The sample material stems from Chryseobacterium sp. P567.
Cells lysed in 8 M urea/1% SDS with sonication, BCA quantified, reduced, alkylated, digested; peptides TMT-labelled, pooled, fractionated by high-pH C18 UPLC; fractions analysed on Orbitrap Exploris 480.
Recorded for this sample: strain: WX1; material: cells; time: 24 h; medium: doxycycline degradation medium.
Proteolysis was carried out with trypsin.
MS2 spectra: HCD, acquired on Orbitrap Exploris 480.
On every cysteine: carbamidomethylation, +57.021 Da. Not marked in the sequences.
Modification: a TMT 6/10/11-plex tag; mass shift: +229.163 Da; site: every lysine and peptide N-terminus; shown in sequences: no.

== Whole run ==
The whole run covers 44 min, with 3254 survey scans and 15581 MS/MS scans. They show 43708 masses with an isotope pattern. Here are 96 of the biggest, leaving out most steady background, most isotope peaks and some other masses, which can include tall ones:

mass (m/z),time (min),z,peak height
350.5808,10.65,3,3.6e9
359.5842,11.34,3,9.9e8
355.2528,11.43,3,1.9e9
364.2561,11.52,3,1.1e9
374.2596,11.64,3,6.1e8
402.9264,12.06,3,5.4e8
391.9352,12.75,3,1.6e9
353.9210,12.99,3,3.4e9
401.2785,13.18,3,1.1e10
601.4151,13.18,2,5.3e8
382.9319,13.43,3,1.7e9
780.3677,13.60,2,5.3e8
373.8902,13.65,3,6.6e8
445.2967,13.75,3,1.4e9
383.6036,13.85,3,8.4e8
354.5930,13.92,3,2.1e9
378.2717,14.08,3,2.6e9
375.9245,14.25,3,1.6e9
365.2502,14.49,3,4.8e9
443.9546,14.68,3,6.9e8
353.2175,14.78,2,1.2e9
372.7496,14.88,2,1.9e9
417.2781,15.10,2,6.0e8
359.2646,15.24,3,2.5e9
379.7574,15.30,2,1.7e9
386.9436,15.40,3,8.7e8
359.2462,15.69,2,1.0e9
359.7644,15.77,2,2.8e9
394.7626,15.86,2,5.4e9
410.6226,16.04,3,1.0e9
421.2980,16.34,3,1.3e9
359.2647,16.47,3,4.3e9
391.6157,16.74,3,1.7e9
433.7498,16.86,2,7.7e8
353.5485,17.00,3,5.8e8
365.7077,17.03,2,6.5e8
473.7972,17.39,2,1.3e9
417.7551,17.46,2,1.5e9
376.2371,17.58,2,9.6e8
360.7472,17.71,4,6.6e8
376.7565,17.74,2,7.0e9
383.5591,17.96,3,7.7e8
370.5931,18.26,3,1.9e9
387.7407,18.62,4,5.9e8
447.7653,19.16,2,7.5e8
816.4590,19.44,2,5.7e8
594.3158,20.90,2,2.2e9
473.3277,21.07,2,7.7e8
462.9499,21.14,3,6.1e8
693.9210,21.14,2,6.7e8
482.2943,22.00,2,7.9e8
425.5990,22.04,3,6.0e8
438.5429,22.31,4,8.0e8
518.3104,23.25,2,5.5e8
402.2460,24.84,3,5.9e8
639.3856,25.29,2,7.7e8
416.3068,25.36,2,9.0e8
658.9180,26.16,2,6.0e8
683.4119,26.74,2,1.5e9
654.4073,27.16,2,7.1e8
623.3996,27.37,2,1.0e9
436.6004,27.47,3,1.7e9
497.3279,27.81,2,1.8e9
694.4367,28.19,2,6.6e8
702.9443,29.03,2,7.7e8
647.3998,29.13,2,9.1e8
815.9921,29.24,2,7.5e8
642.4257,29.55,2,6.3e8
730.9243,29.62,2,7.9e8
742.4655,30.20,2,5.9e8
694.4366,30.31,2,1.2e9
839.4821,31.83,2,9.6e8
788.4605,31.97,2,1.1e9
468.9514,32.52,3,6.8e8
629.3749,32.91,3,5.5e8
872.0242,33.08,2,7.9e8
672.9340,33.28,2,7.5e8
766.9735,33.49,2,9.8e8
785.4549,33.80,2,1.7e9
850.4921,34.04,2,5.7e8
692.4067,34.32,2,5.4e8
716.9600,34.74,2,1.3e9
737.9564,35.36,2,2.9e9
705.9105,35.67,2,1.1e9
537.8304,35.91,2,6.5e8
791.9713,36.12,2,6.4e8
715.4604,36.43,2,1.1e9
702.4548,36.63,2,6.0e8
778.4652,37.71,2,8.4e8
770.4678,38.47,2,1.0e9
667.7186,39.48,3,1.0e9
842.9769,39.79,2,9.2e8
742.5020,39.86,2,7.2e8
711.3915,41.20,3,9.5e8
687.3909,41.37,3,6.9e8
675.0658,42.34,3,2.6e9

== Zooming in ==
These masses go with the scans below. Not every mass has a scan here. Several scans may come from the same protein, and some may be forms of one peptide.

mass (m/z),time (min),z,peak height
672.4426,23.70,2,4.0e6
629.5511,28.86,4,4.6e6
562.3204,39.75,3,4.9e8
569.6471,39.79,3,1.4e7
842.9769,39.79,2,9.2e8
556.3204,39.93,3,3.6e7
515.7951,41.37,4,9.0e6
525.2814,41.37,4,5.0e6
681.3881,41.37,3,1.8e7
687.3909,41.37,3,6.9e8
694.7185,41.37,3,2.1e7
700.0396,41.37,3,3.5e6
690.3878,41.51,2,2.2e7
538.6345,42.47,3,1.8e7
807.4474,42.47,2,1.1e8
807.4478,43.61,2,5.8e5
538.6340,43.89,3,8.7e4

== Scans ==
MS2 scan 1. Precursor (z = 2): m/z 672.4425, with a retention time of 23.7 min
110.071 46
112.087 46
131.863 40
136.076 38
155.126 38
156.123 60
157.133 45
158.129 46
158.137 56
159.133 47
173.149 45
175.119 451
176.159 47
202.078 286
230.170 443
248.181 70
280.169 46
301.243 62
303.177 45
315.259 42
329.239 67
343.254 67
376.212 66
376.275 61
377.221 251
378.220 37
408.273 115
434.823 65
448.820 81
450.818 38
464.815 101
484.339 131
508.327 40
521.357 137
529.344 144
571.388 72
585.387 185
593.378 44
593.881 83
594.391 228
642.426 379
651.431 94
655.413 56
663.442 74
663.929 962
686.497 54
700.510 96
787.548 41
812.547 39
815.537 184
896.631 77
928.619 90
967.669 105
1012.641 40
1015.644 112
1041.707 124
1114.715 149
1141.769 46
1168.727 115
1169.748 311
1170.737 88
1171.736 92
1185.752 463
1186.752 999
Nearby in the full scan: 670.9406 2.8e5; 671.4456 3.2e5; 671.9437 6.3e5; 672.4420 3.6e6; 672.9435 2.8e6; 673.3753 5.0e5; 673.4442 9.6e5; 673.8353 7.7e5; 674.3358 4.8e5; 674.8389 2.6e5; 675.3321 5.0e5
Peptide: VKEILQR
Reliability: strong, 95%
Protein: ATP synthase subunit beta (atpD, A0A411DN17, Chryseobacterium indologenes)
Ions assigned: immonium R-NH3 = 112.087; y1 = 175.119; cleaved tag = 230.170; a1 = 301.243; y2 = 303.177; b1 = 329.239; b4^2+ = 464.815; y6^2+ = 508.327; b5^2+ = 521.357; y4 = 529.344; b6^2+ = 585.387; p-H2O^2+ = 663.442; p-NH3^2+ = 663.929; b2 = 686.497; a3 = 787.548; b3 = 815.537; b4 = 928.619; y6 = 1015.644; b5 = 1041.707

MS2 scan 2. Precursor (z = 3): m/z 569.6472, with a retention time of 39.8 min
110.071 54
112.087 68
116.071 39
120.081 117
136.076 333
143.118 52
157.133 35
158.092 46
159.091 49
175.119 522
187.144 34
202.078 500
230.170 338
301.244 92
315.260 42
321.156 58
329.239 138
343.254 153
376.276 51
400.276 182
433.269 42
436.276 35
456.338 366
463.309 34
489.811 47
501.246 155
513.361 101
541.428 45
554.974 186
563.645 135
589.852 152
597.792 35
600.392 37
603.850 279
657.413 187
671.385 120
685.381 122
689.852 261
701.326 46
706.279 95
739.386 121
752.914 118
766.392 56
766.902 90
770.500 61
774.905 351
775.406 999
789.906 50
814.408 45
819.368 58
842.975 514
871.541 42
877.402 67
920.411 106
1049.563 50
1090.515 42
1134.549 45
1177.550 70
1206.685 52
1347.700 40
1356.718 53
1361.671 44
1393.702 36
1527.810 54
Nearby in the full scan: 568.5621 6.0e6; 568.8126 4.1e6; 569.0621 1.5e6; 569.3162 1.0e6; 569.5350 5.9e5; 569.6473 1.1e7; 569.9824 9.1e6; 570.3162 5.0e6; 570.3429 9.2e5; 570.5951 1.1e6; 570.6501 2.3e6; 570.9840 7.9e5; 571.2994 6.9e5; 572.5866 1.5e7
Peptide: VALSGLTLAEYYR with a sodium ion in place of a proton (+21.982 Da); the site is not settled
Reliability: strong, 90%
Protein: ATP synthase subunit beta (atpD, A0A411DN17, Chryseobacterium indologenes)
Ions assigned: immonium R-NH3 = 112.087; immonium Y = 136.076; y1-NH3 = 158.092; y1 = 175.119; cleaved tag = 230.170; a1 = 301.244; y2-NH3 = 321.156; b1 = 329.239; b2 = 400.276; y3 = 501.246; b3 = 513.361; p-H2O^3+ = 563.645; y10^2+ = 597.792; b4 = 600.392; b5 = 657.413; y12^2+ = 689.852; y5-NH3 = 706.279; b6 = 770.500; y6-NH3 = 819.368; b7 = 871.541; y7-NH3 = 920.411; y9-NH3 = 1090.515; y10-NH3 = 1177.550; b10 = 1206.685; y12-NH3 = 1361.671

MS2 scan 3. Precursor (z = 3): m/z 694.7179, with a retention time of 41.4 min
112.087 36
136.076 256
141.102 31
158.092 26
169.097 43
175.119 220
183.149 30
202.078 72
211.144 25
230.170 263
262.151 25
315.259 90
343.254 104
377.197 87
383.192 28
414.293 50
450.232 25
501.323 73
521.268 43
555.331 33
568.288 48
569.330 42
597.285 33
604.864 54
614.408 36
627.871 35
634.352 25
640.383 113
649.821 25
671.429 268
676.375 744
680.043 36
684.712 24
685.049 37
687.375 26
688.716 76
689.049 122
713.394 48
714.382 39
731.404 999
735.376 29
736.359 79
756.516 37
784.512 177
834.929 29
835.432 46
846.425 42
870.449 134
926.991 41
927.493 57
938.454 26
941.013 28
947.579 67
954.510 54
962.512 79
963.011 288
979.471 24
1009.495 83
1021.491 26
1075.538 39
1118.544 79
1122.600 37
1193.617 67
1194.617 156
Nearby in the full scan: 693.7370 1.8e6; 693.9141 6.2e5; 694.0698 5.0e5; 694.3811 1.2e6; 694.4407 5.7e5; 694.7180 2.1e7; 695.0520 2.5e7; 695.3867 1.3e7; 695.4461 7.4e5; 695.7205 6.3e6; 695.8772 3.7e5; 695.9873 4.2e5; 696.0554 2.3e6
Peptide: IASLGIYPAVDPLASTSR plus a sodium ion in place of a proton (+21.982 Da), site not determined
Reliability: strong, 90%
Protein: ATP synthase subunit beta (atpD, A0A411DN17, Chryseobacterium indologenes)
Ions assigned: immonium R-NH3 = 112.087; immonium Y = 136.076; int PA-CO = 141.102; y1-NH3 = 158.092; int PA = 169.097; y1 = 175.119; int PL-CO = 183.149; int PL = 211.144; cleaved tag = 230.170; y2 = 262.151; a1 = 315.259; b1 = 343.254; b2 = 414.293; y4 = 450.232; b3 = 501.323; y5 = 521.268; y11^2+ = 568.288; b4 = 614.408; y6 = 634.352; y12^2+ = 649.821; b5 = 671.429; p-H2O^3+ = 688.716; p-NH3^3+ = 689.049; y7-H2O = 713.394; y7-NH3 = 714.382; y7 = 731.404; a6 = 756.516; b6 = 784.512; y16^2+ = 834.929; y16^2+ 13C = 835.432; y17^2+ = 870.449; b7 = 947.579; y10-NH3 = 1021.491; y11-NH3 = 1118.544

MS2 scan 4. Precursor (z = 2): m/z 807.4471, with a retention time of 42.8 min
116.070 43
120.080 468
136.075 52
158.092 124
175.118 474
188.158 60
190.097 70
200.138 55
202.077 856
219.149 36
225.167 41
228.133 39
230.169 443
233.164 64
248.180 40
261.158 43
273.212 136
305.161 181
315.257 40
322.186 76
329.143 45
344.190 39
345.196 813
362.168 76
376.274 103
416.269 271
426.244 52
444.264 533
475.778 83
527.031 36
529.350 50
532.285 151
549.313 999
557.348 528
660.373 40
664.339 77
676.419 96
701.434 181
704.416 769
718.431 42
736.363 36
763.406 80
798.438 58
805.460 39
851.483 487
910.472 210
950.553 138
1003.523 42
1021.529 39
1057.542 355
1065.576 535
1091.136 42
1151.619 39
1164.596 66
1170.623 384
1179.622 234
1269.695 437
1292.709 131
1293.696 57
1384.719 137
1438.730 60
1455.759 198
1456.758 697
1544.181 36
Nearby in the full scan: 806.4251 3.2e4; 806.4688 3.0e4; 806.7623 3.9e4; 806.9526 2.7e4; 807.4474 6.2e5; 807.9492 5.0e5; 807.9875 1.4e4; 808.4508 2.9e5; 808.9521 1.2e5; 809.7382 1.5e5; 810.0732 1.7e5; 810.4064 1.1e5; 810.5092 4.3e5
Peptide: DVLFFVDNIFR
Reliability: very strong, 99%
Protein: ATP synthase subunit beta (atpD, A0A411DN17, Chryseobacterium indologenes)
Ions assigned: immonium F = 120.080; y1-NH3 = 158.092; y1 = 175.118; int NI-CO = 200.138; int NI = 228.133; cleaved tag = 230.169; int LF-CO = 233.164; int LF = 261.158; y2-NH3 = 305.161; y2 = 322.186; int VDN = 329.143; b1 = 345.196; int FVD = 362.168; a2 = 416.269; b2 = 444.264; a3 = 529.350; y4-NH3 = 532.285; y4 = 549.313; b3 = 557.348; y5 = 664.339; a4 = 676.419; b4 = 704.416; y6 = 763.406; p-H2O^2+ = 798.438; b5 = 851.483; y7 = 910.472; b6 = 950.553; y8 = 1057.542; b7 = 1065.576; a8 = 1151.619; y9 = 1170.623; b8 = 1179.622; y10 = 1269.695; b9 = 1292.709

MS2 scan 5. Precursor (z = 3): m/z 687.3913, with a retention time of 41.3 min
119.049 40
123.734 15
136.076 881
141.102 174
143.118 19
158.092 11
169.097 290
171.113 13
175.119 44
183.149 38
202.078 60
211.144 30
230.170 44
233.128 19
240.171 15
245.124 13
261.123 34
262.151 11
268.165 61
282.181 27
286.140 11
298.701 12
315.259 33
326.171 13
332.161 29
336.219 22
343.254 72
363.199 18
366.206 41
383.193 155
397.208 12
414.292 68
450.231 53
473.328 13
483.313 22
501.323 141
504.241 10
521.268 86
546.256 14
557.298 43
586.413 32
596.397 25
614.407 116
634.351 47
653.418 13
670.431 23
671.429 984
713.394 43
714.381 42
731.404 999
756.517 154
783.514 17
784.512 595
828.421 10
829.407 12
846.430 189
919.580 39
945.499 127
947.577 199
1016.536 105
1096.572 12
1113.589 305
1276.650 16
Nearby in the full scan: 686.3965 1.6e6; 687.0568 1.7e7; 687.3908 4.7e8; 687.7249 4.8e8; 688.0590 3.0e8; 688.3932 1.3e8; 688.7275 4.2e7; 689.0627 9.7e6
Compared with scan 3, the neutral mass is about 21.98 Da lighter. Recurring here: scan 3's b6, b7, y1, y2, y4, y5, y6 and y7. Moved by the same mass, divided by the ion's charge: scan 3's y11^2+ to 557.298.
Peptide: IASLGIYPAVDPLASTSR
Reliability: very strong, 99%
Protein: ATP synthase subunit beta (atpD, A0A411DN17, Chryseobacterium indologenes)
Ions assigned: immonium Y = 136.076; int PA-CO = 141.102; int LG-CO = 143.118; y1-NH3 = 158.092; int PA = 169.097; int LG = 171.113; y1 = 175.119; int PL-CO = 183.149; int PL = 211.144; cleaved tag = 230.170; int YP-CO = 233.128; y2-NH3 = 245.124; int YP = 261.123; y2 = 262.151; int PAV = 268.165; int PLA = 282.181; int AVD = 286.140; a1 = 315.259; int DPL = 326.171; int YPA = 332.161; b1 = 343.254; y3 = 363.199; y7^2+ = 366.206; int PAVD = 383.193; int DPLA = 397.208; b2 = 414.292; y4 = 450.231; a3 = 473.328; b3-H2O = 483.313; b3 = 501.323; y5-NH3 = 504.241; y5 = 521.268; y11^2+ = 557.298; a4 = 586.413; b4-H2O = 596.397; b4 = 614.407; y6 = 634.351; b5-H2O = 653.418; b5 = 671.429; y7-H2O = 713.394; y7-NH3 = 714.381; y7 = 731.404; a6 = 756.517; b6 = 784.512; y8-H2O = 828.421; y8-NH3 = 829.407; y8 = 846.430; a7 = 919.580; y9 = 945.499; b7 = 947.577; y10 = 1016.536; y11-NH3 = 1096.572; y11 = 1113.589; y12 = 1276.650

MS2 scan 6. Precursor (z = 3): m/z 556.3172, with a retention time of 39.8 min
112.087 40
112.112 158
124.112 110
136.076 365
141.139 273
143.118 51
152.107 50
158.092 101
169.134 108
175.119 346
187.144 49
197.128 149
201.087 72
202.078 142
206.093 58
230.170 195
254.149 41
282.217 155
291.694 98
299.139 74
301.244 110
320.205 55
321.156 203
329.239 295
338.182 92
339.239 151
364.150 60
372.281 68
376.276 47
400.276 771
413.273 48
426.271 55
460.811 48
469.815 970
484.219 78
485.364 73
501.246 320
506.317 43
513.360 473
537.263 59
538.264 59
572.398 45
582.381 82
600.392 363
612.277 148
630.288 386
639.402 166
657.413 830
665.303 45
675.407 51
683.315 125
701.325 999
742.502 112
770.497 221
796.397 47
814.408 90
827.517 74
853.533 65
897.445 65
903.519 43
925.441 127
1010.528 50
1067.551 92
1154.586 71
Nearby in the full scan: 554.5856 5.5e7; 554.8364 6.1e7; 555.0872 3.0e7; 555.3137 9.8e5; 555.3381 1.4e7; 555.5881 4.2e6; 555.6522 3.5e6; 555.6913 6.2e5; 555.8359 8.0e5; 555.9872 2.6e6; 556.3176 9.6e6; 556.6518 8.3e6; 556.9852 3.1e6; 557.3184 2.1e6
Compared with scan 2, this peptide measures about 39.99 Da lighter. The peaks in common include scan 2's b1, b2, b3, b4, b5, b6, y1 and y3.
Peptide: VALSGLT(-h2o)LAEYYR
Reliability: strong, 85%
Protein: ATP synthase subunit beta (atpD, A0A411DN17, Chryseobacterium indologenes)
Ions assigned: immonium R-NH3 = 112.087; immonium Y = 136.076; y1-NH3 = 158.092; int LT(-h2o)-CO = 169.134; y1 = 175.119; int LT(-h2o) = 197.128; int AE = 201.087; cleaved tag = 230.170; int GLT(-h2o) = 254.149; a1 = 301.244; y2-NH3 = 321.156; b1 = 329.239; y2 = 338.182; int AEY = 364.150; a2 = 372.281; b2 = 400.276; y3-NH3 = 484.219; a3 = 485.364; y3 = 501.246; b3 = 513.360; a4 = 572.398; b4-H2O = 582.381; b4 = 600.392; y4-H2O = 612.277; y4 = 630.288; b5-H2O = 639.402; b5 = 657.413; y5-H2O = 683.315; y5 = 701.325; a6 = 742.502; b6 = 770.497; y6-H2O = 796.397; y6 = 814.408; b7 = 853.533; y7 = 897.445; y8 = 1010.528; y9 = 1067.551; y10 = 1154.586

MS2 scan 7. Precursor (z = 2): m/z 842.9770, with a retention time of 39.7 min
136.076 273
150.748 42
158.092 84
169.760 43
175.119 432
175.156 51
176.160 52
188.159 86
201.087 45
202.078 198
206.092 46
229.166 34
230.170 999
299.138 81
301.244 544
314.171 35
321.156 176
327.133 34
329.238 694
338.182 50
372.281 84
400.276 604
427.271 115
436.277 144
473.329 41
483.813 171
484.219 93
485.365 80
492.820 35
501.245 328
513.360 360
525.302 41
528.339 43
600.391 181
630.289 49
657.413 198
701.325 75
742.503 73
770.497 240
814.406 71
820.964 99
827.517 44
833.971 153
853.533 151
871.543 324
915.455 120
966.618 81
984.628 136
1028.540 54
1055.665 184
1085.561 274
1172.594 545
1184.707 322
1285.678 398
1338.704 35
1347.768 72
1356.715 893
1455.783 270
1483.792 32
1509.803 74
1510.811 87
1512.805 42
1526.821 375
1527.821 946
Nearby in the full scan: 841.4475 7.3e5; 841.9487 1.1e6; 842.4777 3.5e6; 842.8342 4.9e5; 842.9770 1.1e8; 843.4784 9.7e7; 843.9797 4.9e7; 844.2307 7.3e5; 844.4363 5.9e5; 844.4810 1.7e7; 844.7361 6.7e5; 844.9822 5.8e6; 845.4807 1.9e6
Relative to scan 6, the neutral mass is about 18.01 Da heavier. The peaks in common include scan 6's b5, b6, y1, y2, y3, y4, y5 and y6. Shifted by that mass: scan 6's b7 to 871.543, y7 to 915.455, y8 to 1028.540, y9 to 1085.561, y10 to 1172.594.
Peptide: VALSGLTLAEYYR
Reliability: very strong, 99%
Protein: ATP synthase subunit beta (atpD, A0A411DN17, Chryseobacterium indologenes)
Ions assigned: immonium Y = 136.076; y1-NH3 = 158.092; y1 = 175.119; int AE = 201.087; cleaved tag = 230.170; int YY-CO = 299.138; a1 = 301.244; int LAE = 314.171; y2-NH3 = 321.156; int YY = 327.133; b1 = 329.238; y2 = 338.182; a2 = 372.281; b2 = 400.276; y3-NH3 = 484.219; a3 = 485.365; y3 = 501.245; b3 = 513.360; b4 = 600.391; y4 = 630.289; b5 = 657.413; y5 = 701.325; a6 = 742.503; b6 = 770.497; y6 = 814.406; p-H2O^2+ = 833.971; b7-H2O = 853.533; b7 = 871.543; y7 = 915.455; b8-H2O = 966.618; b8 = 984.628; y8 = 1028.540; b9 = 1055.665; y9 = 1085.561; y10 = 1172.594; b10 = 1184.707; y11 = 1285.678; y12-H2O = 1338.704; b11 = 1347.768; y12 = 1356.715

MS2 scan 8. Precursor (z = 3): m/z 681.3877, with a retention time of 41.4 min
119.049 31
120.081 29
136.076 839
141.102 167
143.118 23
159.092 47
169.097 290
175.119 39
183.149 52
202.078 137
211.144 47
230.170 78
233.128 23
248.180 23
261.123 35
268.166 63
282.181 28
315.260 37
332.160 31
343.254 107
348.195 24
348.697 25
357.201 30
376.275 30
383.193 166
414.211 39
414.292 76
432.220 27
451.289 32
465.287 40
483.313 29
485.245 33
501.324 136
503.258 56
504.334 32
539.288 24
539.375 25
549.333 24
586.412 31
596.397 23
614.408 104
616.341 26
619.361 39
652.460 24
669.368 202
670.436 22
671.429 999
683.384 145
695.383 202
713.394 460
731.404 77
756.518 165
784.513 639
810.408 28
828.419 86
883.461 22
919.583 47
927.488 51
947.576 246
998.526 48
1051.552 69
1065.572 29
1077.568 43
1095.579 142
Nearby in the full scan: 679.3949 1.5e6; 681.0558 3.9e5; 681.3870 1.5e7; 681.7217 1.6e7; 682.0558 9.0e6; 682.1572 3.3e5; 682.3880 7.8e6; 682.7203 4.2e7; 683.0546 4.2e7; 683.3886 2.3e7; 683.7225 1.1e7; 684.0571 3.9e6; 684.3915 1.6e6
Peptide: IASLGIYPAVDPLAST(-h2o)SR
Reliability: very weak, 35%
Lower-ranked matches: IASLGIYPAVDPLAS(-h2o)TSR, very weak, 25%; IASLGIYPAVDPLASTS(-h2o)R, very weak, 25%
Localization is not certain.
Protein: ATP synthase subunit beta (atpD, A0A411DN17, Chryseobacterium indologenes)
Ions assigned, taking the likeliest candidate: immonium Y = 136.076; int PA-CO = 141.102; int PA = 169.097; y1 = 175.119; int PL-CO = 183.149; int PL = 211.144; cleaved tag = 230.170; int YP-CO = 233.128; int YP = 261.123; int PAV = 268.166; int PLA = 282.181; a1 = 315.260; int YPA = 332.160; b1 = 343.254; y7-H2O^2+ = 348.195; y7^2+ = 357.201; int PAVD = 383.193; y4-H2O = 414.211; b2 = 414.292; y4 = 432.220; b3-H2O = 483.313; y5-H2O = 485.245; b3 = 501.324; y5 = 503.258; y11-H2O^2+ = 539.288; a4 = 586.412; b4-H2O = 596.397; b4 = 614.408; y6 = 616.341; b5 = 671.429; y7-H2O = 695.383; y7 = 713.394; a6 = 756.518; b6 = 784.513; y8-H2O = 810.408; y8 = 828.419; a7 = 919.583; y9 = 927.488; b7 = 947.576; y10 = 998.526; y11-H2O = 1077.568; y11 = 1095.579

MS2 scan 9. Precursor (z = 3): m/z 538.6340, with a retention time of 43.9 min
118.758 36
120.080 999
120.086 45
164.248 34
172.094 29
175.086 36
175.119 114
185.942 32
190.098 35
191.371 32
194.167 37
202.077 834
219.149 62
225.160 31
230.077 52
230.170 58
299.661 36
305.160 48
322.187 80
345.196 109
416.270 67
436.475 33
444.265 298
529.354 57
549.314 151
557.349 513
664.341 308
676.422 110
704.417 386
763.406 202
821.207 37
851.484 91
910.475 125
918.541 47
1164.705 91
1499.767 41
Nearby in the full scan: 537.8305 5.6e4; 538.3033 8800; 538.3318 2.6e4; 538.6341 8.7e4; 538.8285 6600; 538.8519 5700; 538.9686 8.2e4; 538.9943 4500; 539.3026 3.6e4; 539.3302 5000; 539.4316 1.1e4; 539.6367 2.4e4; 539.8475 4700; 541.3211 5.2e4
Same neutral mass as scan 4, in a different charge state. Recurring here: scan 4's b4, b5, y1, y2, y4, y5, y6 and y7.
Peptide: DVLFFVDNIFR
Reliability: very strong, 99%
Protein: ATP synthase subunit beta (atpD, A0A411DN17, Chryseobacterium indologenes)
Ions assigned: immonium F = 120.080; y1 = 175.119; int DN = 230.077; cleaved tag = 230.170; y2-NH3 = 305.160; y2 = 322.187; b1 = 345.196; a2 = 416.270; b2 = 444.265; a3 = 529.354; y4 = 549.314; b3 = 557.349; y5 = 664.341; a4 = 676.422; b4 = 704.417; y6 = 763.406; b5 = 851.484; y7 = 910.475

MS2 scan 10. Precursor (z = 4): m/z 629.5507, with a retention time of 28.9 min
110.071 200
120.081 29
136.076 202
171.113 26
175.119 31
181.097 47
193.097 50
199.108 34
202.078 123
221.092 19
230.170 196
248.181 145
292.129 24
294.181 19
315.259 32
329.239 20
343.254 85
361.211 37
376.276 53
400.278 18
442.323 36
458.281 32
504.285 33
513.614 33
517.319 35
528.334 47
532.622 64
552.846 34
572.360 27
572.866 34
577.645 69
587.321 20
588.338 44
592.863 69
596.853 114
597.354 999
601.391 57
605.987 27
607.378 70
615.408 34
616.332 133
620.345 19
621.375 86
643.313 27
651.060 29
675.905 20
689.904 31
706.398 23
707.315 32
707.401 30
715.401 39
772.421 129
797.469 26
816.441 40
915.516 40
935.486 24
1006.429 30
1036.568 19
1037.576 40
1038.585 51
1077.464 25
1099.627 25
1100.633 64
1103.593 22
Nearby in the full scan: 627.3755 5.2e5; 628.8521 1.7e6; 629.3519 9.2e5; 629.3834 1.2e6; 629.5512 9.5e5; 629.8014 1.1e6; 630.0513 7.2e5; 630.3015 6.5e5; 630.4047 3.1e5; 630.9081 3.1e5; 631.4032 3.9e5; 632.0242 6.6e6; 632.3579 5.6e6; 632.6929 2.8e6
Peptide: MPSAVGYQPTLASEM(ox)GAM(ox)QER
Reliability: strong, 90%
Protein: ATP synthase subunit beta (atpD, A0A411DN17, Chryseobacterium indologenes)
Ions assigned: immonium Y = 136.076; y1 = 175.119; cleaved tag = 230.170; b1 = 361.211; a4 = 588.338; b4 = 616.332; y6-CH4SO = 643.313; y6 = 707.315; b5 = 715.401; b6 = 772.421; b7 = 935.486; y9-CH4SO = 1006.429; y10-CH4SO = 1077.464

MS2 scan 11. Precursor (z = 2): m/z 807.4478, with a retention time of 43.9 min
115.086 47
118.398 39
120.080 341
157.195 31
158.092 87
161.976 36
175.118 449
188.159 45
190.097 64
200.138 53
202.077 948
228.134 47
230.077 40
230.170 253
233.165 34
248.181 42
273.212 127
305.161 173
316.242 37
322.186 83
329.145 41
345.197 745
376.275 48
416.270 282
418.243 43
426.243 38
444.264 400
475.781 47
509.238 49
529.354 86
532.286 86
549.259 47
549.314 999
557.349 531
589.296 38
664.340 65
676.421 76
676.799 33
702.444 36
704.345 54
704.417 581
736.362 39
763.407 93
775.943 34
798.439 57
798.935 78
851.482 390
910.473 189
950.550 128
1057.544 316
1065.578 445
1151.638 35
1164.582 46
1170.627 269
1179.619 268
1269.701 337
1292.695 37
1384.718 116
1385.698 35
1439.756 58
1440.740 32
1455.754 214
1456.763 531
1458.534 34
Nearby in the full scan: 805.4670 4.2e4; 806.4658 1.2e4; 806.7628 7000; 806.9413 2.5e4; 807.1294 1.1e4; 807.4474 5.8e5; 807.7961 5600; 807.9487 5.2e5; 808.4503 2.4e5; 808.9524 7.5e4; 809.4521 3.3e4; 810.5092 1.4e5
The same neutral mass as scan 9, in a different charge state and at about the same time. Recurring here: scan 9's b4, b5, y1, y2, y4, y5, y6 and y7.
Peptide: DVLFFVDNIFR
Reliability: very strong, 99%
Protein: ATP synthase subunit beta (atpD, A0A411DN17, Chryseobacterium indologenes)
Ions assigned: immonium F = 120.080; y1-NH3 = 158.092; y1 = 175.118; int NI-CO = 200.138; int NI = 228.134; int DN = 230.077; cleaved tag = 230.170; y2-NH3 = 305.161; y2 = 322.186; int VDN = 329.145; b1 = 345.197; a2 = 416.270; y3-NH3 = 418.243; b2 = 444.264; int FFVD = 509.238; a3 = 529.354; y4-NH3 = 532.286; y4 = 549.314; b3 = 557.349; y5 = 664.340; a4 = 676.421; b4 = 704.417; y6 = 763.407; p-H2O^2+ = 798.439; p-NH3^2+ = 798.935; b5 = 851.482; y7 = 910.473; b6 = 950.550; y8 = 1057.544; b7 = 1065.578; y9 = 1170.627; b8 = 1179.619; y10 = 1269.701; b9 = 1292.695

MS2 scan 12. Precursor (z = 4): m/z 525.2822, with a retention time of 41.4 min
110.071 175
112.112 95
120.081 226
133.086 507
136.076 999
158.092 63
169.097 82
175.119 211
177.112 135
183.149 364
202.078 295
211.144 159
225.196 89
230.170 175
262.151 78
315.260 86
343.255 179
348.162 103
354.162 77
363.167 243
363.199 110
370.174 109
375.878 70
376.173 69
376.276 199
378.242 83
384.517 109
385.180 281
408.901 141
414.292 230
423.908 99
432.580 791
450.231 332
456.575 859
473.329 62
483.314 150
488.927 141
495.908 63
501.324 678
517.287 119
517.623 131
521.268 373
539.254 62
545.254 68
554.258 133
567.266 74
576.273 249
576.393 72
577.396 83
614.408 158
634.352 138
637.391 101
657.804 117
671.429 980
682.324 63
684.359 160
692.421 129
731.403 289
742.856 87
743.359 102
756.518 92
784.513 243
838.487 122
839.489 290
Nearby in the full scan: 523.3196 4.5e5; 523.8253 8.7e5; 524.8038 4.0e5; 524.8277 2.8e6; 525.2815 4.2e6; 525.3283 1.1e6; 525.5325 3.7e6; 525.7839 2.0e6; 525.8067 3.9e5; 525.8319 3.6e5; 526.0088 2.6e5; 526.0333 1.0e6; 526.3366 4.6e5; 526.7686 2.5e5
Compared with scan 5, the neutral mass is about 37.95 Da heavier. Shared peaks include scan 5's b6, y1, y2, y3, y4, y5, y6 and y7. Moved by the same mass, divided by the ion's charge: scan 5's y11^2+ to 576.273.
Peptide: IASLGIYPAVDPLASTSR with a calcium ion in place of two protons (+37.947 Da); the site is not settled
Reliability: strong, 90%
Protein: ATP synthase subunit beta (atpD, A0A411DN17, Chryseobacterium indologenes)
Ions assigned: immonium Y = 136.076; y1-NH3 = 158.092; int PA = 169.097; y1 = 175.119; int PL-CO = 183.149; int PL = 211.144; cleaved tag = 230.170; y2 = 262.151; a1 = 315.260; b1 = 343.255; y3 = 363.199; b2 = 414.292; y4 = 450.231; a3 = 473.329; b3-H2O = 483.314; b3 = 501.324; y5 = 521.268; y11-H2O^2+ = 567.266; y11^2+ = 576.273; b4 = 614.408; y6 = 634.352; y12^2+ = 657.804; b5 = 671.429; y7 = 731.403; y14^2+ = 742.856; y14^2+ 13C = 743.359; a6 = 756.518; b6 = 784.513

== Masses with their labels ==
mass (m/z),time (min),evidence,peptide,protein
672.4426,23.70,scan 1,VKEILQR,atpD
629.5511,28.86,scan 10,MPSAVGYQPTLASEM(ox)GAM(ox)QER,atpD
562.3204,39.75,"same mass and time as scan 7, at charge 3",VALSGLTLAEYYR,atpD
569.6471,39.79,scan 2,"VALSGLTLAEYYR plus a sodium ion in place of a proton (+21.982 Da), site not determined",atpD
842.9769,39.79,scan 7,VALSGLTLAEYYR,atpD
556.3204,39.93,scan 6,VALSGLT(-h2o)LAEYYR,atpD
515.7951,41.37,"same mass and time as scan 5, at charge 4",IASLGIYPAVDPLASTSR,atpD
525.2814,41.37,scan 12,IASLGIYPAVDPLASTSR + a calcium ion in place of two protons (+37.947 Da) (site open),atpD
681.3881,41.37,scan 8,IASLGIYPAVDPLAST(-h2o)SR (site uncertain),atpD
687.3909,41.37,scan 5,IASLGIYPAVDPLASTSR,atpD
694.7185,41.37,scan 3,"IASLGIYPAVDPLASTSR plus a sodium ion in place of a proton (+21.982 Da), site not determined",atpD
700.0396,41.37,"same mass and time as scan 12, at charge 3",IASLGIYPAVDPLASTSR with a calcium ion in place of two protons (+37.947 Da) (unlocalised),atpD
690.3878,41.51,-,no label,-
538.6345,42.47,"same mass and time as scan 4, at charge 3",DVLFFVDNIFR,atpD
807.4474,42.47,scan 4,DVLFFVDNIFR,atpD
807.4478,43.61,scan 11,DVLFFVDNIFR,atpD
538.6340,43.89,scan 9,DVLFFVDNIFR,atpD

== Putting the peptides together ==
- Scans 1, 2, 3, 4, 5, 6, 7, 8, 9, 10, 11 and 12: 5 peptides of ATP synthase subunit beta (atpD, A0A411DN17, Chryseobacterium indologenes). These scans cover residues 252-264, 274-284, 299-319, 363-380 and 398-404 of its 502 residues.